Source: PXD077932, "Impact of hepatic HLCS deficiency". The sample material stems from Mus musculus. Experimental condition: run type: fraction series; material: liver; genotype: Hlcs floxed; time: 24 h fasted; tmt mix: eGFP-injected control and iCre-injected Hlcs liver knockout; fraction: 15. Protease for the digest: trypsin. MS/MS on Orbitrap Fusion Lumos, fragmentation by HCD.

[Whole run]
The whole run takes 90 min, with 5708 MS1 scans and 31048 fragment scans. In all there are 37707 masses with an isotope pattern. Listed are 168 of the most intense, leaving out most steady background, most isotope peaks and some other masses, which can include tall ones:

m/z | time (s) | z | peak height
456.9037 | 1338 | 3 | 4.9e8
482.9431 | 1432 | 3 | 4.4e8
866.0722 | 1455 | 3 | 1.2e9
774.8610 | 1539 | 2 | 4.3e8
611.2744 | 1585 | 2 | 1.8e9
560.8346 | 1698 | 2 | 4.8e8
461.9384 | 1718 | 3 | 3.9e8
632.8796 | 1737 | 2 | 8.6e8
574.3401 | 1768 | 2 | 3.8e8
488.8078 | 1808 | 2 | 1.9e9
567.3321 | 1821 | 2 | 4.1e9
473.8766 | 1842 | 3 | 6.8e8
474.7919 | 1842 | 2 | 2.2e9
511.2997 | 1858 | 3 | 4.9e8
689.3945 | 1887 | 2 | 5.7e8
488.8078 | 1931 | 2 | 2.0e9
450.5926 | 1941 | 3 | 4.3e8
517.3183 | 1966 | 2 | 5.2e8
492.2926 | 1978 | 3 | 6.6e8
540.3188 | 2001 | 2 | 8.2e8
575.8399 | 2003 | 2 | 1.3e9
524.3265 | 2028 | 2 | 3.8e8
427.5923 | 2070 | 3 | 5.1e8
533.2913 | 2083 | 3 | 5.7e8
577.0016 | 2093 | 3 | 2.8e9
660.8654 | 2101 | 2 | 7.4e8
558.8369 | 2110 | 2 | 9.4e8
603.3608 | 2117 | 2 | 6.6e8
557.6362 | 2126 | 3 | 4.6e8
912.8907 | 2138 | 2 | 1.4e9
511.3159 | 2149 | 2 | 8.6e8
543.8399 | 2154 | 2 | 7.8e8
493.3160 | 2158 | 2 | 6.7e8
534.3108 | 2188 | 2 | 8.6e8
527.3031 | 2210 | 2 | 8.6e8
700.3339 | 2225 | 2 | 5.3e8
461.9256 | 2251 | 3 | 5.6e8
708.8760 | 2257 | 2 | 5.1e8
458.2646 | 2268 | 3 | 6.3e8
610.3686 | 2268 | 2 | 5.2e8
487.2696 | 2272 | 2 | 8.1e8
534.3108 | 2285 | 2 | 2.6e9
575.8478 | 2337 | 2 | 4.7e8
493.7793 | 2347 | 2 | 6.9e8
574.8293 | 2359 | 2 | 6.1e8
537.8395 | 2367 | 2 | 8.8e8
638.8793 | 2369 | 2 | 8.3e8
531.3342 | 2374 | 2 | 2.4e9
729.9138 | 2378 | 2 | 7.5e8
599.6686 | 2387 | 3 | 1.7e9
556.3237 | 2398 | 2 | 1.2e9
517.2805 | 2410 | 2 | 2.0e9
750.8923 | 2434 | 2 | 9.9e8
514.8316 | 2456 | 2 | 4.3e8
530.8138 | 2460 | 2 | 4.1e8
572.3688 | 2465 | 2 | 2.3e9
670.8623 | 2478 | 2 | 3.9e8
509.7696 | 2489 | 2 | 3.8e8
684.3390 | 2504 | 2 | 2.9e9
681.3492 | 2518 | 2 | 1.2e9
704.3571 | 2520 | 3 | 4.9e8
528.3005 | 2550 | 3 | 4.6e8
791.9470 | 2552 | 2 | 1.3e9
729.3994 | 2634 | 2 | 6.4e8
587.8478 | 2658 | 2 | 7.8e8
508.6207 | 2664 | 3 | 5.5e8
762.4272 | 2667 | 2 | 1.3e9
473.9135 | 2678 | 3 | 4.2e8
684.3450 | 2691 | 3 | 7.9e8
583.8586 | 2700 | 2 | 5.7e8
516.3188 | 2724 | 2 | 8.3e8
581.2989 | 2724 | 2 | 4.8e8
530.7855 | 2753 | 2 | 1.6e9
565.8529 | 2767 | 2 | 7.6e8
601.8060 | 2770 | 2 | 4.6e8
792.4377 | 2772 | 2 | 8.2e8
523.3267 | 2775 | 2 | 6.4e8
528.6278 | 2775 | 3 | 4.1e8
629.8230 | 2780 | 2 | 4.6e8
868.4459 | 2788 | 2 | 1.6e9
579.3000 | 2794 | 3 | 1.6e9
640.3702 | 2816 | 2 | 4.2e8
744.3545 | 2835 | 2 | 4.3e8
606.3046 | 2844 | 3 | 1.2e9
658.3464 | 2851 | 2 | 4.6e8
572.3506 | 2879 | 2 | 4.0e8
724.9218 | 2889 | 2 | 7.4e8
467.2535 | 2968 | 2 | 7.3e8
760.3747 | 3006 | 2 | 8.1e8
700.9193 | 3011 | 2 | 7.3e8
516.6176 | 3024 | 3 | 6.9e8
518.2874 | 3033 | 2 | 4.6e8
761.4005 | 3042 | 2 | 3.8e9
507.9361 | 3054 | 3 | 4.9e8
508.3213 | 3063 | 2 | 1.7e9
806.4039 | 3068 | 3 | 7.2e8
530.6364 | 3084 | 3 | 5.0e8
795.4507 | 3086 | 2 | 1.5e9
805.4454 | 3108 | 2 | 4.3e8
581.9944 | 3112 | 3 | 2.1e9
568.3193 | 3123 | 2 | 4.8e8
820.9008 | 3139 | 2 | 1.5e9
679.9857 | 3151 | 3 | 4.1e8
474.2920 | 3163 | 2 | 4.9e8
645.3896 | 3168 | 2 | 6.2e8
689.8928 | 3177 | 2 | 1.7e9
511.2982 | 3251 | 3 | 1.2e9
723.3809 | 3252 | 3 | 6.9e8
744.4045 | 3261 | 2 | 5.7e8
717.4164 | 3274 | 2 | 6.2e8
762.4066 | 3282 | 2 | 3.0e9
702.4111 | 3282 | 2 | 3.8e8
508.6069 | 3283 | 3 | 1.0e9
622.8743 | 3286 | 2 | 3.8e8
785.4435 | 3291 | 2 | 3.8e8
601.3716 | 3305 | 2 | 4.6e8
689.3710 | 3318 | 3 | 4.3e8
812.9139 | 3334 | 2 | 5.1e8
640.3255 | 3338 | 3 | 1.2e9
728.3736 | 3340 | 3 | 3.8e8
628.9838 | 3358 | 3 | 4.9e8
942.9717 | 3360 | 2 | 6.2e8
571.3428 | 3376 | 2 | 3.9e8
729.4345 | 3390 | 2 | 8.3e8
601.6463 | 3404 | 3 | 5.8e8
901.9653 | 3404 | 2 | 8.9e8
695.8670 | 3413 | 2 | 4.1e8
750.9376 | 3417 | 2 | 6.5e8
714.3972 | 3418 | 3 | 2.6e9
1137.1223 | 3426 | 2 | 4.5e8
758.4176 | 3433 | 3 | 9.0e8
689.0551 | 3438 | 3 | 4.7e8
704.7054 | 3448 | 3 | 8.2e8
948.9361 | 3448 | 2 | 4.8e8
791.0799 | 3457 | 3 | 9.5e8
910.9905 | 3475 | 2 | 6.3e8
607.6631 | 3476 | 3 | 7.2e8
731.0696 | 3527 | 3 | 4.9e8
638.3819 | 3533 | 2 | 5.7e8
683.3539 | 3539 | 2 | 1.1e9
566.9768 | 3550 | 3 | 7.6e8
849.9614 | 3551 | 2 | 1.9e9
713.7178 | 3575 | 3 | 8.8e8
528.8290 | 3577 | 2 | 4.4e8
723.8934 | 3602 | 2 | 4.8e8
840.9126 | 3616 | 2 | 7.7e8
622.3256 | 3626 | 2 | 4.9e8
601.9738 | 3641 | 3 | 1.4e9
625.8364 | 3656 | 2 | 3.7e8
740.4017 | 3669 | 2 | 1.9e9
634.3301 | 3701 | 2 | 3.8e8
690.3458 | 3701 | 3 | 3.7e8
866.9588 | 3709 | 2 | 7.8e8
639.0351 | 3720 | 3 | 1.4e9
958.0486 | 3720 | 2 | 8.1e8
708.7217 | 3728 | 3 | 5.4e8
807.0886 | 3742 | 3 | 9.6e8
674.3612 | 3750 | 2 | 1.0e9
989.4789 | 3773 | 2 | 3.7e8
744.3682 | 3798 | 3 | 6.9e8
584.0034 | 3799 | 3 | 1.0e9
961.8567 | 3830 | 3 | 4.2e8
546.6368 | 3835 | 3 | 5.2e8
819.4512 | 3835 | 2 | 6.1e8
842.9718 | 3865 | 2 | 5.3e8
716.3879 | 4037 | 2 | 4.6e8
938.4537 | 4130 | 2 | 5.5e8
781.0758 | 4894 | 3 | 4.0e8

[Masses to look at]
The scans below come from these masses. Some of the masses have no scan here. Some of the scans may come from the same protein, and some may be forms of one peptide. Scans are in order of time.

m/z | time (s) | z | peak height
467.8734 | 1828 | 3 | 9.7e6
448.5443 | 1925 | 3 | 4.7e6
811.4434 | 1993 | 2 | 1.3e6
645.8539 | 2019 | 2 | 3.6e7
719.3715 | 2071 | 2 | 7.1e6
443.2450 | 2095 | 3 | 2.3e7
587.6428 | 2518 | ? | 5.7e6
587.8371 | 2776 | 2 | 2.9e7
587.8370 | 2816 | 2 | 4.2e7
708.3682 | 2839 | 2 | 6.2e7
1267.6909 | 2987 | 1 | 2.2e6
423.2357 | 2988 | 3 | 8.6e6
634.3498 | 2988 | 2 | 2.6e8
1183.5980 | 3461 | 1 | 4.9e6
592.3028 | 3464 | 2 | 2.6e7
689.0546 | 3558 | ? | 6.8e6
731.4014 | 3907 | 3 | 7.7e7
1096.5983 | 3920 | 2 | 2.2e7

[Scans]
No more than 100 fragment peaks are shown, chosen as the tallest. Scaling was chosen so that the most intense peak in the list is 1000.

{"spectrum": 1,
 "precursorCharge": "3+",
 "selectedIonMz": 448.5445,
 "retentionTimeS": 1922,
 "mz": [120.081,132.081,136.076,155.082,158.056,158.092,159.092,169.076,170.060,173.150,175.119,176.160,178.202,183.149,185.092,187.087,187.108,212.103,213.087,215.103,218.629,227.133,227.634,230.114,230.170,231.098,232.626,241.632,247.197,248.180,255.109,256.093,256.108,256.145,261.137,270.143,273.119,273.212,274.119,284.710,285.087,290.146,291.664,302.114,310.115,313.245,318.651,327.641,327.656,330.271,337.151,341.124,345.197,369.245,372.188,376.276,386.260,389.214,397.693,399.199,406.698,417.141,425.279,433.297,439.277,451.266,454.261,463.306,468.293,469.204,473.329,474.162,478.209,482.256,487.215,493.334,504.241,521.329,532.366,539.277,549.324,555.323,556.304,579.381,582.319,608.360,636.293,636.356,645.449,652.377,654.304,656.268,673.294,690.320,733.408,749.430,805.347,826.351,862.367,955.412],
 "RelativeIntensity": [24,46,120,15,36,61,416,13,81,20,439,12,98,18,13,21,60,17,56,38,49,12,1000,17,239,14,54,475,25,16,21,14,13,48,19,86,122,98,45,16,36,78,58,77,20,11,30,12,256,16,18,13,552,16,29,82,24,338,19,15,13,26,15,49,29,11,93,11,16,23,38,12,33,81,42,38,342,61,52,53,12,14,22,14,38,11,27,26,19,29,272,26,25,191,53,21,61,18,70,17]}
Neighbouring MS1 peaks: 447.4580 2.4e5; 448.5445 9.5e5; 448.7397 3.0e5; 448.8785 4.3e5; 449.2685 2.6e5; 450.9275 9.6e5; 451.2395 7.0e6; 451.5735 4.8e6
Ions assigned: y1 +R 175.119; y2 +D 290.146; y3 +V 389.214; y4 +D 504.241; y5 +W 690.320; y6 +D 805.347; y7 +G 862.367; b1 +[TMT6plex]-D 345.197; b2 +H 482.256; b2^2 241.632; b3 +G 539.277; b3^2 270.143; b4 +D 654.304; b4^2 327.656; b6 +WD 955.412; b6^2 478.209; y1-17 158.092; y2-17 273.119; y3-17 372.188; y4-17 487.215; y5-17 673.294; y5-17^2 337.151; b2-18^2 232.626; b3-18^2 261.137; b4-18 636.293; b4-18^2 318.651; b6-18^2 469.204; a2 454.261; int(DV-28) 187.108; int(DV) 215.103; int(DW-28) 274.119; int(DW) 302.114; int(HGD) 310.115; int(DWD) 417.141; int(GDWD) 474.162; Imm-W 159.092; whole tag 230.170
Best candidate: [TMT6plex]-DHGDWDVDR
Reliability: almost certain, 99%
Could also be: none close
From: Protein CREG1 (Creg1, O88668)

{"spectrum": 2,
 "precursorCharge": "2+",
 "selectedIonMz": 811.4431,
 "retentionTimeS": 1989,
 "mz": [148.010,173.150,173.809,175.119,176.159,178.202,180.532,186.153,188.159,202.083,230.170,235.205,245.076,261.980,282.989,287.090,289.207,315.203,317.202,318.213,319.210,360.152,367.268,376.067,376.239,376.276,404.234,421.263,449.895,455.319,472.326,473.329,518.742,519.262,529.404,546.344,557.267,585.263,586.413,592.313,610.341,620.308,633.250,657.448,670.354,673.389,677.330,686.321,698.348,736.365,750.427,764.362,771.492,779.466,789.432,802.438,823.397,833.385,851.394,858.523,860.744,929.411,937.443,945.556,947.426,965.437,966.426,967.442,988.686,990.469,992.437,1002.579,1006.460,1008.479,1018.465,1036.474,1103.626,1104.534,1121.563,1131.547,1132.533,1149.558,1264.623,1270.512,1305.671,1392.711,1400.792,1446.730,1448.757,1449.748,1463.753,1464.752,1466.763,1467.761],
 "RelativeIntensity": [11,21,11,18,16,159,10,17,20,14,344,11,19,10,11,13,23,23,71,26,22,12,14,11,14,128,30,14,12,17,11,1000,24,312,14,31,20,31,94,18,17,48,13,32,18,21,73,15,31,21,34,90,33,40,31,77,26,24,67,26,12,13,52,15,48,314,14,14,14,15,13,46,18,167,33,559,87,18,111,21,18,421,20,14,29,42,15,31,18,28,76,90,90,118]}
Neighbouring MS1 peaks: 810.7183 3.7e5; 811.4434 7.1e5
Ions assigned: y1 +K[TMT6plex] 376.276; y2 +P 473.329; y3 +L 586.413; y4 +A 657.448; y5 +N 771.492; y6 +S 858.523; y7 +S 945.556; y8 +G 1002.579; y9 +T 1103.626; b1 +[TMT6plex]-S 317.202; b2 +S 404.234; b3 +D 519.262; b4 +T 620.308; b5 +G 677.330; b6 +S 764.362; b7 +S 851.394; b8 +N 965.437; b9 +A 1036.474; b10 +L 1149.558; y2-18 455.319; b7-18 833.385; b8-18 947.426; b9-18 1018.465; b10-18 1131.547; b10-17 1132.533; a1 289.207; a2 376.239; a4 592.313; a6 736.365; a7 823.397; a8 937.443; a9 1008.479; a10 1121.563; precursor-18^2 802.438; int(SN) 202.083; int(SSNA) 360.152; whole tag 230.170
Best candidate: [TMT6plex]-SSDTGSSNALPK[TMT6plex]
Reliability: almost certain, 99%
Could also be: none close
From: Swi5-dependent recombination DNA repair protein 1 homolog (Sfr1, Q8BP27)

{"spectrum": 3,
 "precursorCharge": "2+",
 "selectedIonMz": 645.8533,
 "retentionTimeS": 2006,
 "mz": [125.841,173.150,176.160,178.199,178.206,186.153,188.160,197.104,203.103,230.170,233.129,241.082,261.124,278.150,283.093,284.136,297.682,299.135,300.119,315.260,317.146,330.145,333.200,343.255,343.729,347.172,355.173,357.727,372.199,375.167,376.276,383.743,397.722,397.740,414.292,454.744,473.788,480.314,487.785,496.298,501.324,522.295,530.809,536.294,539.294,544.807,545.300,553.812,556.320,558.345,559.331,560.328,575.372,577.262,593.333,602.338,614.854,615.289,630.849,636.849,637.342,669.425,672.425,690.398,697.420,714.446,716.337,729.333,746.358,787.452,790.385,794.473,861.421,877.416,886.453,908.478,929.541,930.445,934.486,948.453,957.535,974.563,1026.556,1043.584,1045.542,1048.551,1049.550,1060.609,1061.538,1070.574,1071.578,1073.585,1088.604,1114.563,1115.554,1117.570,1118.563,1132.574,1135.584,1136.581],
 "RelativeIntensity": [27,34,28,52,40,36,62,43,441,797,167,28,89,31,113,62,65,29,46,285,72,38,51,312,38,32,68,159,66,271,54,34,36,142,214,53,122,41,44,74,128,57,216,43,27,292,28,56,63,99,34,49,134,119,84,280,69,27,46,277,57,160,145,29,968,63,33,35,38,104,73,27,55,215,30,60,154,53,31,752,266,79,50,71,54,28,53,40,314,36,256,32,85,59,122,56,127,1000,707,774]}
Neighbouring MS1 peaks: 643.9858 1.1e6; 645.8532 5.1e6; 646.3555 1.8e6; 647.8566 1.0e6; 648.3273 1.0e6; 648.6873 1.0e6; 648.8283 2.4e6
Ions assigned: y2 +PS 203.103; y3 +N 317.146; y5 +PY 577.262; y7 +GR 790.385; y8 +S 877.416; y9 +A 948.453; b1 +[TMT6plex]-I 343.255; b2 +A 414.292; b3 +S 501.324; b4 +G 558.345; b5 +R 714.446; b5^2 357.727; b7 +PY 974.563; b7^2 487.785; b8 +N 1088.604; b8^2 544.807; b9^2 +P 593.333; y3-18 299.135; y3-17 300.119; y6-17 716.337; y9-18 930.445; b5-17 697.420; b6-17 794.473; b6-17^2 397.740; b7-17 957.535; b8-17 1071.578; b8-17^2 536.294; a1 315.260; a8 1060.609; precursor-18^2 636.849; precursor-17^2 637.342; int(PY-28) 233.129; int(PY) 261.124; int(ASGR) 372.199; int(PYN) 375.167; whole tag 230.170
Best candidate: [TMT6plex]-IASGRPYNPS
Reliability: almost certain, 99%
Could also be: none close
From: Betaine--homocysteine S-methyltransferase 1 (Bhmt, O35490)

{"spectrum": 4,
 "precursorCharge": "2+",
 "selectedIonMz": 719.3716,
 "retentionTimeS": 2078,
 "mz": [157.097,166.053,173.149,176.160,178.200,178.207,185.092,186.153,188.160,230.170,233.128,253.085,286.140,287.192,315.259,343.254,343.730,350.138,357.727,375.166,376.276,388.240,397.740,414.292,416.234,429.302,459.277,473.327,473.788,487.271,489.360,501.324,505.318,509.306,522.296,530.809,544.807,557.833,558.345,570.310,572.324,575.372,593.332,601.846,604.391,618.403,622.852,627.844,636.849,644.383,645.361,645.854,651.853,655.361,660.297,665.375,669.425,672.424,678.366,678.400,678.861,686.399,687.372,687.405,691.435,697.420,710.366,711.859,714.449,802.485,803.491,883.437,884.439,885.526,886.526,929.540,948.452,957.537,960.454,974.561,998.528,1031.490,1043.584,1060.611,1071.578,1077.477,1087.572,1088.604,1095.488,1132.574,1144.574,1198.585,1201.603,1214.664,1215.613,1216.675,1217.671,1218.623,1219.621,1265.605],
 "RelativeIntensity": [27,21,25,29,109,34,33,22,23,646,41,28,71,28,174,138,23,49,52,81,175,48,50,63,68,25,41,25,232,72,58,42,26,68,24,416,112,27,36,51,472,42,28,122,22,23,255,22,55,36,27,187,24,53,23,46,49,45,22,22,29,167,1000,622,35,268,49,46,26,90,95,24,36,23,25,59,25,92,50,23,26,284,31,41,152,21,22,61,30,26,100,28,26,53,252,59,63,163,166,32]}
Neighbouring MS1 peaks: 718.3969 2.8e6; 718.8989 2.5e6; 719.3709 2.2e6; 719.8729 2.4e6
Against scan 3, the neutral mass is about 147.04 Da heavier. The peaks in common include that scan's b3, b4, b5, b5^2, b7, b8, b8^2 and b9^2. Moved by the same mass: scan 3's y2 to 350.138 (y3 here), y9 to 1095.488 (y10 here).
Ions assigned: y1 +M[Oxidation] 166.053; y2 +S 253.085; y3 +P 350.138; y10 1095.488; b1 +[TMT6plex]-I 343.254; b2 +A 414.292; b3 +S 501.324; b4 +G 558.345; b5 +R 714.449; b5^2 357.727; b7 +PY 974.561; b8 +N 1088.604; b8^2 544.807; b9^2 +P 593.332; b10^2 +S 636.849; y3-64 286.140; y6-64 660.297; y9-64 960.454; y10-64 1031.490; y10-18 1077.477; b5-17 697.420; b6-17^2 397.740; b7-17 957.537; b8-17 1071.578; b10-18^2 627.844; a1 315.259; a3 473.327; a8 1060.611; precursor-64^2 687.372; precursor-18^2 710.366; whole tag 230.170
Best candidate: [TMT6plex]-IASGRPYNPSM[Oxidation]
Reliability: almost certain, 99%
Could also be: none close
From: Betaine--homocysteine S-methyltransferase 1 (Bhmt, O35490)

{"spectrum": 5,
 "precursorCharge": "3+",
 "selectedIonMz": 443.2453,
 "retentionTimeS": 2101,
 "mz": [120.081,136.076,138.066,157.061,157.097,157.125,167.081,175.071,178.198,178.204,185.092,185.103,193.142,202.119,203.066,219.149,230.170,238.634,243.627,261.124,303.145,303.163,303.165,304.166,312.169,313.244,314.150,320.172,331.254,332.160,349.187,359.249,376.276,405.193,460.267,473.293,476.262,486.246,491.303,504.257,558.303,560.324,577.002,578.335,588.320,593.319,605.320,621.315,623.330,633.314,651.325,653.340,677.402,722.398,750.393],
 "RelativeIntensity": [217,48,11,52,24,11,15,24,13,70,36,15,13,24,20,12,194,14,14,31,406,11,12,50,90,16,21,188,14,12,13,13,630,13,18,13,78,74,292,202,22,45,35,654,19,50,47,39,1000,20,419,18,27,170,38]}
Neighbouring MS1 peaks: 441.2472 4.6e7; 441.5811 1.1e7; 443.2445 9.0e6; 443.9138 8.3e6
Ions assigned: y1 +K[TMT6plex] 376.276; y2 +D 491.303; y3 +S 578.335; y4 +V 677.402; b2 +YR 320.172; b4 +PS 504.257; b5 +F 651.325; b6 +V 750.393; y1-17 359.249; y2-18 473.293; y3-18 560.324; b2-17 303.145; b4-18 486.246; b4-18^2 243.627; b5-18 633.314; a4 476.262; a5 623.330; a6 722.398; int(PS-28) 157.097; int(PS-18) 167.081; int(SD-28) 175.071; int(PS) 185.092; int(SD) 203.066; int(PSF-18) 314.150; int(PSF) 332.160; Imm-F 120.081; Imm-Y 136.076; whole tag 230.170
Best candidate: YRPSFVSDK[TMT6plex]
Reliability: almost certain, 99%
Could also be: none close
From: Carboxylesterase 1C (Ces1c, P23953)

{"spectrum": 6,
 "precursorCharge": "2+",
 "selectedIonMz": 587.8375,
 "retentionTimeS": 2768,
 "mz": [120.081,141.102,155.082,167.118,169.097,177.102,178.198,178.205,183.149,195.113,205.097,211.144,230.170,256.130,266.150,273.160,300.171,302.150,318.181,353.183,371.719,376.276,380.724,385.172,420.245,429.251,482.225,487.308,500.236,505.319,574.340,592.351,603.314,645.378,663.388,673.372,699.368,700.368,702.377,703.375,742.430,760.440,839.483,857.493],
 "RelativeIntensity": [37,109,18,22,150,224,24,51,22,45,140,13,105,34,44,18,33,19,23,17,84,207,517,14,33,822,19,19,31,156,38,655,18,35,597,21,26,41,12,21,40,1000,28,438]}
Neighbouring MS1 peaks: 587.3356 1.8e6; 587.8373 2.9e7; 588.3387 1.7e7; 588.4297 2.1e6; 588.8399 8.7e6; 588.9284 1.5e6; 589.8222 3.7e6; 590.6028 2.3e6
Ions assigned: y1 +K[TMT6plex] 376.276; y2 +E 505.319; y3 +S 592.351; y4 +A 663.388; y5 +P 760.440; y5^2 380.724; y6 +P 857.493; y6^2 429.251; b2 +GF 205.097; b3 +L 318.181; y2-18 487.308; y3-18 574.340; y4-18 645.378; y5-18 742.430; y5-18^2 371.719; y6-18 839.483; y6-18^2 420.245; b3-18 300.171; a2 177.102; int(PA-28) 141.102; int(PP-28) 167.118; int(PA) 169.097; int(LP-28) 183.149; int(PP) 195.113; int(LP) 211.144; int(PAS) 256.130; int(PPA) 266.150; int(PPAS) 353.183; int(PASE) 385.172; int(PPASE) 482.225; Imm-F 120.081; whole tag 230.170
Best candidate: GFLPPASEK[TMT6plex]
Reliability: almost certain, 99%
Could also be: none close
From: Betaine--homocysteine S-methyltransferase 1 (Bhmt, O35490) (or a close relative)

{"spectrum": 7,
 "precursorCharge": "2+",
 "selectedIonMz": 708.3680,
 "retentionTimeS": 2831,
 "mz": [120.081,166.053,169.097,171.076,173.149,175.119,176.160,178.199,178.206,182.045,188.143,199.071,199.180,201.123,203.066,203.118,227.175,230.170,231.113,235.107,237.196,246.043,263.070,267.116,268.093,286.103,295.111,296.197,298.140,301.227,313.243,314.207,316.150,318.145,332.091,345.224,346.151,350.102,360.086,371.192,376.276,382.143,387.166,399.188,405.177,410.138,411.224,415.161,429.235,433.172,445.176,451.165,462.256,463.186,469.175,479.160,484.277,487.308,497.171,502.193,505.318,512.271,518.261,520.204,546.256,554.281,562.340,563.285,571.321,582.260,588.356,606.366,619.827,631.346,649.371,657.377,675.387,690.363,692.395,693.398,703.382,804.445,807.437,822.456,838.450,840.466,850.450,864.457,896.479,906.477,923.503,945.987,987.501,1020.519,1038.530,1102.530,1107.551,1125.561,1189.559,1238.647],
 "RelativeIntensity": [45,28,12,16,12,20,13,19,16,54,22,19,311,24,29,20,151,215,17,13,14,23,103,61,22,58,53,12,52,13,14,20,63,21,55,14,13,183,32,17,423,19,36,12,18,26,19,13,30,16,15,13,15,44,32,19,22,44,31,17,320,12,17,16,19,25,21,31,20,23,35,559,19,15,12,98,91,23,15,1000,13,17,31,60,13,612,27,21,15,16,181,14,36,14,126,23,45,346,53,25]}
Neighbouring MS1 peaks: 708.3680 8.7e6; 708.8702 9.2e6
Ions assigned: y1 +K[TMT6plex] 376.276; y2 +E 505.318; y3 +T 606.366; y4 +S 693.398; y5 +F 840.466; y6 +M[Oxidation] 987.501; y7 +D 1102.530; y8 +S 1189.559; b2 +IL 227.175; b3 +S 314.207; b4 +D 429.235; y2-18 487.308; y3-18 588.356; y4-18 675.387; y5-18 822.456; y6-64 923.503; y7-64 1038.530; y8-64 1125.561; y9-64 1238.647; b3-18 296.197; b4-18 411.224; b5-64 512.271; a2 199.180; int(LS) 201.123; int(SD) 203.066; int(FS) 235.107; int(DM[Oxidation]) 263.070; int(M[Oxidation]F-28) 267.116; int(M[Oxidation]F) 295.111; int(LSD-18) 298.140; int(LSD) 316.150; int(SDM[Oxidation]-18) 332.091; int(SDM[Oxidation]) 350.102; int(M[Oxidation]FS) 382.143; int(DM[Oxidation]F) 410.138; int(LSDM[Oxidation]) 463.186; int(SDM[Oxidation]F) 497.171; Imm-F 120.081; whole tag 230.170
Best candidate: ILSDM[Oxidation]FSTEK[TMT6plex]
Reliability: almost certain, 99%
Could also be: none close
From: Carboxylesterase 1C (Ces1c, P23953)

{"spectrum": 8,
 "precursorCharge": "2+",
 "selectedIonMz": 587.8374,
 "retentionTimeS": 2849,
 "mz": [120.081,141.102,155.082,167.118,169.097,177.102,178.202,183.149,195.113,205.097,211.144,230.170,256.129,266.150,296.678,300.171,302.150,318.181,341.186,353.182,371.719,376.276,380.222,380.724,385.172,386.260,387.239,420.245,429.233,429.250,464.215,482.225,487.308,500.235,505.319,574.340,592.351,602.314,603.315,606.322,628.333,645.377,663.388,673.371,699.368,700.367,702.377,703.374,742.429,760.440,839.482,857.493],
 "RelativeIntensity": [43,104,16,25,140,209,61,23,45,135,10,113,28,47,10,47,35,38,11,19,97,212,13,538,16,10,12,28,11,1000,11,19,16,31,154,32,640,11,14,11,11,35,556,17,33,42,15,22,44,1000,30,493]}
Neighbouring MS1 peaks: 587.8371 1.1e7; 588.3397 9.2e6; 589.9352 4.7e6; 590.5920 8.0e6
The same precursor as scan 6. The peaks in common include scan 6's y1, y2, y3, y4, y5, y5^2, y6 and y6^2.
Ions assigned: y1 +K[TMT6plex] 376.276; y2 +E 505.319; y3 +S 592.351; y4 +A 663.388; y5 +P 760.440; y5^2 380.724; y6 +P 857.493; y6^2 429.250; b2 +GF 205.097; b3 +L 318.181; y2-18 487.308; y3-18 574.340; y4-18 645.377; y5-18 742.429; y5-18^2 371.719; y6-18 839.482; y6-18^2 420.245; b3-18 300.171; a2 177.102; int(PA-28) 141.102; int(PP-28) 167.118; int(PA) 169.097; int(LP-28) 183.149; int(PP) 195.113; int(LP) 211.144; int(PAS) 256.129; int(PPA) 266.150; int(PPAS) 353.182; int(PASE) 385.172; int(PPASE) 482.225; Imm-F 120.081; whole tag 230.170
Best candidate: GFLPPASEK[TMT6plex]
Reliability: almost certain, 99%
Could also be: none close
From: Betaine--homocysteine S-methyltransferase 1 (Bhmt, O35490) (or a close relative)

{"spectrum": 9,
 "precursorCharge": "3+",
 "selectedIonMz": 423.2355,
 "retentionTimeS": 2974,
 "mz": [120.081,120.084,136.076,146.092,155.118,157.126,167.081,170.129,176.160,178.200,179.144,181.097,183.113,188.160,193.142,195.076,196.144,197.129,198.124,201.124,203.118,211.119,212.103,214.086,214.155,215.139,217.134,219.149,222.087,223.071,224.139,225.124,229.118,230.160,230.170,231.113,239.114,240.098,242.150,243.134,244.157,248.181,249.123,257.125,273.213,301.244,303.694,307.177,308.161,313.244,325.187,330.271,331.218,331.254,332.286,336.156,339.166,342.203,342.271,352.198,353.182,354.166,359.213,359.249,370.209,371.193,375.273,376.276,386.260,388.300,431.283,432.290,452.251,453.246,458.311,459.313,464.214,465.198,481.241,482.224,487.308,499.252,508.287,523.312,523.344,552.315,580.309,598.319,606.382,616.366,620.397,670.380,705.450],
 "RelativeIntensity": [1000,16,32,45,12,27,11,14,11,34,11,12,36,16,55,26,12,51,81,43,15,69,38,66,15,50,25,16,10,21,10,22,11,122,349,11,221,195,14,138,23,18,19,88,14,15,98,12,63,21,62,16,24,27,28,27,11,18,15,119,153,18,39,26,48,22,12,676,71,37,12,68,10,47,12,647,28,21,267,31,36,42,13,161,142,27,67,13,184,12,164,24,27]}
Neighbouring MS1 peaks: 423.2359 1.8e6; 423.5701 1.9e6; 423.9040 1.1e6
Ions assigned: y1 +K[TMT6plex] 376.276; y2 +M[Oxidation] 523.312; y3 +F 670.380; b2 +QQ 257.125; b3 +L 370.209; b4 +E 499.252; b5 +V 598.319; y1-17 359.249; y2-64 459.313; y3-64 606.382; y4-64 705.450; b2-18 239.114; b2-17 240.098; b3-18 352.198; b3-17 353.182; b4-18 481.241; b4-17 482.224; b5-18 580.309; int(EV-28) 201.124; int(QL-28) 214.155; int(LE-28) 215.139; int(LE-18) 225.124; int(EV) 229.118; int(QL) 242.150; int(LE) 243.134; int(LEV) 342.203; int(QLE) 371.193; Imm-F 120.081; whole tag 230.170
Best candidate: QQLEVFM[Oxidation]K[TMT6plex]
Reliability: almost certain, 99%
Could also be: none close
From: Betaine--homocysteine S-methyltransferase 1 (Bhmt, O35490)

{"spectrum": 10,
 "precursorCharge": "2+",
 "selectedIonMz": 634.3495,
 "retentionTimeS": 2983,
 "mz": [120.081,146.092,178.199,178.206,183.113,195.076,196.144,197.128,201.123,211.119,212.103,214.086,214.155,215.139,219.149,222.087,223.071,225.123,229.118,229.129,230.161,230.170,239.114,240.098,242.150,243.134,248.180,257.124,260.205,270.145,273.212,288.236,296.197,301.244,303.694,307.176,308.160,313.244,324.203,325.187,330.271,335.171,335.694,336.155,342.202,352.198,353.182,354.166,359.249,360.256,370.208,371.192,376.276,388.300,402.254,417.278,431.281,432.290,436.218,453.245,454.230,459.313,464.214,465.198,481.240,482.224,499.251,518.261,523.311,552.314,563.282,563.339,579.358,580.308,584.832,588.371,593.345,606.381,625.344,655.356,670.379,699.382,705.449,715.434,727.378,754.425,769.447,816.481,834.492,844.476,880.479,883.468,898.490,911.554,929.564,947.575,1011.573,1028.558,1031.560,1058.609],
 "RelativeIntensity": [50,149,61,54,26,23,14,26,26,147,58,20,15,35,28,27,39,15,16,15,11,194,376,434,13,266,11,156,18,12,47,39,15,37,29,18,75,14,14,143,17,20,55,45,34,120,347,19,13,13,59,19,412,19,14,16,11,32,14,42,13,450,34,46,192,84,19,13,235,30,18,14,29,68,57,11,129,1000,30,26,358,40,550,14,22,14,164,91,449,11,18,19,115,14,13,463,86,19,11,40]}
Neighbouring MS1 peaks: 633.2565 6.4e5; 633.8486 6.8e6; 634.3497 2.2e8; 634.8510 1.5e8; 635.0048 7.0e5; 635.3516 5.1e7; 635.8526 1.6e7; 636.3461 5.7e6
Same neutral mass as scan 9, at another charge and at about the same time. Shared peaks include scan 9's b2, b3, b4, y1, y2 and y3.
Ions assigned: y1 +K[TMT6plex] 376.276; y2 +M[Oxidation] 523.311; y3 +F 670.379; y4 +V 769.447; y5 +E 898.490; y6 +L 1011.573; b2 +QQ 257.124; b3 +L 370.208; b4 +E 499.251; y1-17 359.249; y2-64 459.313; y3-64 606.381; y4-64 705.449; y5-64 834.492; y5-18 880.479; y6-64 947.575; b2-18 239.114; b2-17 240.098; b3-18 352.198; b3-17 353.182; b4-18 481.240; b4-17 482.224; b5-18 580.308; b6-18 727.378; a2 229.129; precursor-18^2 625.344; int(LEV) 342.202; int(QLE) 371.192; Imm-F 120.081; whole tag 230.170
Best candidate: QQLEVFM[Oxidation]K[TMT6plex]
Reliability: almost certain, 99%
Could also be: none close
From: Betaine--homocysteine S-methyltransferase 1 (Bhmt, O35490)

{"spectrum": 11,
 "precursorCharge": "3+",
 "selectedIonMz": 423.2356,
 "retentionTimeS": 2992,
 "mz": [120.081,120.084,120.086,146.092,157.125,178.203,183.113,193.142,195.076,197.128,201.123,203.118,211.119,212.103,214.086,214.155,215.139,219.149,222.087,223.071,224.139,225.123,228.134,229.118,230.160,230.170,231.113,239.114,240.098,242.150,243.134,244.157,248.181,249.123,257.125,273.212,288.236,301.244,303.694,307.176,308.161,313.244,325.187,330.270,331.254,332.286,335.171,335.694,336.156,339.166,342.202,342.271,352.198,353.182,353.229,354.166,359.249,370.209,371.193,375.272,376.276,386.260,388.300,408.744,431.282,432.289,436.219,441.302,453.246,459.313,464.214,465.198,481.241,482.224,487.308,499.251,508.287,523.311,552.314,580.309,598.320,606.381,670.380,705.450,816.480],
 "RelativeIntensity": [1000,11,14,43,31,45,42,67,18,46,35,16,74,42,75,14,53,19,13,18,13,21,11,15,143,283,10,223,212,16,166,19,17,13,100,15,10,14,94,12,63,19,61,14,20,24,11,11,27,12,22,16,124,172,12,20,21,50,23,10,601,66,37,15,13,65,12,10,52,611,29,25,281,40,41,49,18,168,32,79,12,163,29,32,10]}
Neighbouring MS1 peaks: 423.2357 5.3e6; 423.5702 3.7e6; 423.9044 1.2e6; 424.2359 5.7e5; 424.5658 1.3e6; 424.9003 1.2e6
The same precursor as scan 9 and at about the same time. The peaks in common include scan 9's b2, b3, b4, b5, y1, y2 and y3.
Ions assigned: y1 +K[TMT6plex] 376.276; y2 +M[Oxidation] 523.311; y3 +F 670.380; y3^2 335.694; b2 +QQ 257.125; b3 +L 370.209; b4 +E 499.251; b5 +V 598.320; y1-17 359.249; y2-64 459.313; y3-64 606.381; y3-64^2 303.694; y4-64 705.450; b2-18 239.114; b2-17 240.098; b3-18 352.198; b3-17 353.182; b4-18 481.241; b4-17 482.224; b5-18 580.309; int(EV-28) 201.123; int(QL-28) 214.155; int(LE-28) 215.139; int(LE-18) 225.123; int(EV) 229.118; int(QL) 242.150; int(LE) 243.134; int(LEV) 342.202; int(QLE) 371.193; Imm-F 120.081; whole tag 230.170
Best candidate: QQLEVFM[Oxidation]K[TMT6plex]
Reliability: almost certain, 99%
Could also be: none close
From: Betaine--homocysteine S-methyltransferase 1 (Bhmt, O35490)

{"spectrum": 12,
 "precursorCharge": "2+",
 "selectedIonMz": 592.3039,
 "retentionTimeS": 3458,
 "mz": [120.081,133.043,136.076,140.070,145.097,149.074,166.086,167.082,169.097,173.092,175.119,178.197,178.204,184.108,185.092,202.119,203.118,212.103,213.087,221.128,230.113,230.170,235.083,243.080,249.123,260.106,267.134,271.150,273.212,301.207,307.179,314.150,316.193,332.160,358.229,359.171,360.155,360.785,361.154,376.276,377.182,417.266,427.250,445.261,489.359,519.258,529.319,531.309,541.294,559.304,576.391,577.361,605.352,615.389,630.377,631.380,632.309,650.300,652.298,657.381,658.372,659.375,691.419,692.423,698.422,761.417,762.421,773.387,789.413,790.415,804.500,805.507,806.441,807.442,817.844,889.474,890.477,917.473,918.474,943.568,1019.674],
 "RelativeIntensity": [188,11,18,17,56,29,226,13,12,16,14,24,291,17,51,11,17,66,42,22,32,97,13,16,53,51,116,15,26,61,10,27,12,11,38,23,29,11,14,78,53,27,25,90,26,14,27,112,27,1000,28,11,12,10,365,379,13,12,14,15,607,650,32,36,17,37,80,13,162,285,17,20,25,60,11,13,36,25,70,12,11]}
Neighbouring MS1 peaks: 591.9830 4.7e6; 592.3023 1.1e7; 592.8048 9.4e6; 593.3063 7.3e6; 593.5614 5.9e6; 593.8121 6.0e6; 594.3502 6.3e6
Ions assigned: y1 +F 166.086; y2 +T 267.134; b1 +[TMT6plex]-A 301.207; b2 +G 358.229; b3 +S 445.261; b4 +N 559.304; b5 +V 658.372; b6 +M 789.413; b7 +Q 917.473; y2-18 249.123; y3-18 377.182; b3-18 427.250; b4-18 541.294; a1 273.212; a3 417.266; a4 531.309; a5 630.377; a6 761.417; a7 889.474; int(QT-28) 202.119; int(QT-18) 212.103; int(QT) 230.113; int(MQ) 260.106; int(MQT) 361.154; Imm-F 120.081; whole tag 230.170
Best candidate: [TMT6plex]-AGSNVMQTF
Reliability: almost certain, 99%
Could also be: none close
From: Betaine--homocysteine S-methyltransferase 1 (Bhmt, O35490)

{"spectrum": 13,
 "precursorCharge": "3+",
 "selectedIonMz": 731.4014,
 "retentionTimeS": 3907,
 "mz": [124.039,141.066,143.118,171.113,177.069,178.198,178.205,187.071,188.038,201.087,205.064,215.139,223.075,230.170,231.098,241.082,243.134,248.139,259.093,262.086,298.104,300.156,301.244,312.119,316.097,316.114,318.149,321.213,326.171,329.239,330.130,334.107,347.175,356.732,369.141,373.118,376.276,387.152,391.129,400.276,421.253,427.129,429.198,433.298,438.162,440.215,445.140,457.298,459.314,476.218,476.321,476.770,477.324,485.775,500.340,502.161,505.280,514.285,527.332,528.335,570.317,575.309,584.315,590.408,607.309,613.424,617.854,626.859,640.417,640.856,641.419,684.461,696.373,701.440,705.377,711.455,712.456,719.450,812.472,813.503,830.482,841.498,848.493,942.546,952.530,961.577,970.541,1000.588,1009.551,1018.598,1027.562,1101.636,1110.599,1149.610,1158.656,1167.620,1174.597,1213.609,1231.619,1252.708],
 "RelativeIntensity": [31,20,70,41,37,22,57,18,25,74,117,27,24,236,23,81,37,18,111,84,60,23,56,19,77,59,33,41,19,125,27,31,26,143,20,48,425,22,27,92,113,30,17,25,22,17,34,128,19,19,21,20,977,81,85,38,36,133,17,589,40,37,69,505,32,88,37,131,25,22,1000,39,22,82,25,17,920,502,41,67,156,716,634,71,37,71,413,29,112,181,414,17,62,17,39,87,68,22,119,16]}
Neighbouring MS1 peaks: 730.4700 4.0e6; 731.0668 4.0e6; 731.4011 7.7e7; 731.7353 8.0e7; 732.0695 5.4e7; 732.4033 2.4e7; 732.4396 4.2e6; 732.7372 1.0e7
Ions assigned: y1 +K[TMT6plex] 376.276; y2 +T 477.324; y3 +I 590.408; y4 +E 719.450; y5 +E 848.493; y6 +L 961.577; y7 +G 1018.598; b1 +[TMT6plex]-V 329.239; b2 +A 400.276; b3 +G 457.298; b4 +A 528.335; b5 +L 641.419; b6 +A 712.456; b7 +E 841.498; b8 +E 970.541; b9 +G 1027.562; b10 +M[Oxidation] 1174.597; b11 +G 1231.619; y2-18 459.314; y4-18 701.440; y5-18 830.482; y7-18 1000.588; y8-64 1101.636; y9-64 1158.656; b8-18 952.530; b9-18 1009.551; b10-64 1110.599; b11-64 1167.620; b11-18 1213.609; a1 301.244; a4 500.340; a5 613.424; a6 684.461; a7 813.503; a8 942.546; int(GL-28) 143.118; int(GL) 171.113; int(GM[Oxidation]-28) 177.069; int(EG) 187.071; int(AE) 201.087; int(GM[Oxidation]) 205.064; int(IT) 215.139; int(EE-28) 231.098; int(EE-18) 241.082; int(LE) 243.134; int(EE) 259.093; int(GM[Oxidation]G) 262.086; int(EEG-18) 298.104; int(GLE) 300.156; int(AEE-18) 312.119; int(EGM[Oxidation]-18) 316.097; int(EEG) 316.114; int(M[Oxidation]GL) 318.149; int(AEE) 330.130; int(EGM[Oxidation]) 334.107; int(AEEG) 387.152; int(EGM[Oxidation]G) 391.129; int(GLEE) 429.198; whole tag 230.170
Best candidate: [TMT6plex]-VAGALAEEGM[Oxidation]GLEEITK[TMT6plex]
Reliability: almost certain, 99%
Could also be: none close
From: Triokinase/FMN cyclase (Tkfc, Q8VC30)

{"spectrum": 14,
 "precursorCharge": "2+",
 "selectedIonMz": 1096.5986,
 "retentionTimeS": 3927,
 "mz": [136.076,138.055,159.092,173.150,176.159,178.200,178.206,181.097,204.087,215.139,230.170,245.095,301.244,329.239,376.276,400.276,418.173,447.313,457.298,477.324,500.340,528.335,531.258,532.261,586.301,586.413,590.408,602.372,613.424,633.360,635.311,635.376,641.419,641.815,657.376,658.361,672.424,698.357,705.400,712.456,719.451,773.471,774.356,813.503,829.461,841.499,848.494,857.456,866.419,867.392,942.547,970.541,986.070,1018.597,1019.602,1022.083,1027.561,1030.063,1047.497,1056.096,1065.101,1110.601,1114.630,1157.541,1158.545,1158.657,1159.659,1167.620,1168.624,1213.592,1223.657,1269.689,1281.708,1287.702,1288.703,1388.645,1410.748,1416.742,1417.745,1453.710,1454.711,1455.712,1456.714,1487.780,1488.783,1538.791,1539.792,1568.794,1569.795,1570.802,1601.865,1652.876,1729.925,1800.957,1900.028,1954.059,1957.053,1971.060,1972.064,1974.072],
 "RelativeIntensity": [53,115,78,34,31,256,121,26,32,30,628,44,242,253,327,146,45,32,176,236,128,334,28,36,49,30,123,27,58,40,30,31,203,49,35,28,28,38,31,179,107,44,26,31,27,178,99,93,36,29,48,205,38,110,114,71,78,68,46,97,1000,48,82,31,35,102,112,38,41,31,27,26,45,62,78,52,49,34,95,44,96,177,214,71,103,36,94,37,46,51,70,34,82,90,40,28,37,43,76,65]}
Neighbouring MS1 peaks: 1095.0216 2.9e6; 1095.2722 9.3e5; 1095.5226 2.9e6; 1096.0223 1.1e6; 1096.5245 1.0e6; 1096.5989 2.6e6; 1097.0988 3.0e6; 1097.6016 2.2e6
Same neutral mass as scan 13, at another charge and at about the same time. The peaks in common include scan 13's b8, b9, y1, y2, y3, y4, y5 and y7.
Ions assigned: y1 +K[TMT6plex] 376.276; y2 +T 477.324; y3 +I 590.408; y4 +E 719.451; y5 +E 848.494; y7 +GL 1018.597; b1 +[TMT6plex]-V 329.239; b2 +A 400.276; b3 +G 457.298; b4 +A 528.335; b5 +L 641.419; b6 +A 712.456; b7 +E 841.499; b8 +E 970.541; b9 +G 1027.561; y9-64 1158.657; y10-64 1287.702; y11-64 1416.742; y12-64 1487.780; b10-64 1110.601; b11-64 1167.620; b14-64 1538.791; a1 301.244; a4 500.340; a5 613.424; a7 813.503; a8 942.547; whole tag 230.170; y7+i 1019.602; y9-64+i 1159.659; b11-64+i 1168.624; y10-64+i 1288.703; y12-64+i 1488.783
Best candidate: [TMT6plex]-VAGALAEEGM[Oxidation]GLEEITK[TMT6plex]
Reliability: almost certain, 99%
Could also be: none close
From: Triokinase/FMN cyclase (Tkfc, Q8VC30)

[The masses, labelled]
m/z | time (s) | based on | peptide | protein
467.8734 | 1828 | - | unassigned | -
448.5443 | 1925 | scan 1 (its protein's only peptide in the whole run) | [TMT6plex]-DHGDWDVDR | Creg1 (rests on one peptide)
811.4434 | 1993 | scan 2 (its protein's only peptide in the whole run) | [TMT6plex]-SSDTGSSNALPK[TMT6plex] | Sfr1 (rests on one peptide)
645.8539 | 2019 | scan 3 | [TMT6plex]-IASGRPYNPS | Bhmt
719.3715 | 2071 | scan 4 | [TMT6plex]-IASGRPYNPSM[Oxidation] | Bhmt
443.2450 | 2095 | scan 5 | YRPSFVSDK[TMT6plex] | Ces1c
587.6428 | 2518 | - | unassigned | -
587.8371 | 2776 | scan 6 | GFLPPASEK[TMT6plex] | Bhmt (or a close relative)
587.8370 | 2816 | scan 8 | GFLPPASEK[TMT6plex] | Bhmt (or a close relative)
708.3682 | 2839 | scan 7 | ILSDM[Oxidation]FSTEK[TMT6plex] | Ces1c
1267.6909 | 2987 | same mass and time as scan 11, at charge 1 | QQLEVFM[Oxidation]K[TMT6plex] | Bhmt
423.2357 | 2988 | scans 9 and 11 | QQLEVFM[Oxidation]K[TMT6plex] | Bhmt
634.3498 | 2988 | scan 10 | QQLEVFM[Oxidation]K[TMT6plex] | Bhmt
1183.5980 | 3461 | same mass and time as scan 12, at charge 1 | [TMT6plex]-AGSNVMQTF | Bhmt
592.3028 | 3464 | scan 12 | [TMT6plex]-AGSNVMQTF | Bhmt
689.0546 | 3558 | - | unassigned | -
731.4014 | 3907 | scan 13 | [TMT6plex]-VAGALAEEGM[Oxidation]GLEEITK[TMT6plex] | Tkfc
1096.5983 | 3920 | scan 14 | [TMT6plex]-VAGALAEEGM[Oxidation]GLEEITK[TMT6plex] | Tkfc

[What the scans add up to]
- Scans 3, 4, 6, 8, 9, 10, 11 and 12: 5 peptides of Betaine--homocysteine S-methyltransferase 1 (Bhmt, O35490). These scans cover residues 66-74, 143-150, 319-327 and 357-367 of its 407 residues. 1 of the peptides could also come from a close relative.
- Scans 5 and 7: 2 peptides of Carboxylesterase 1C (Ces1c, P23953). These scans cover residues 96-105 and 438-446 of its 554 residues.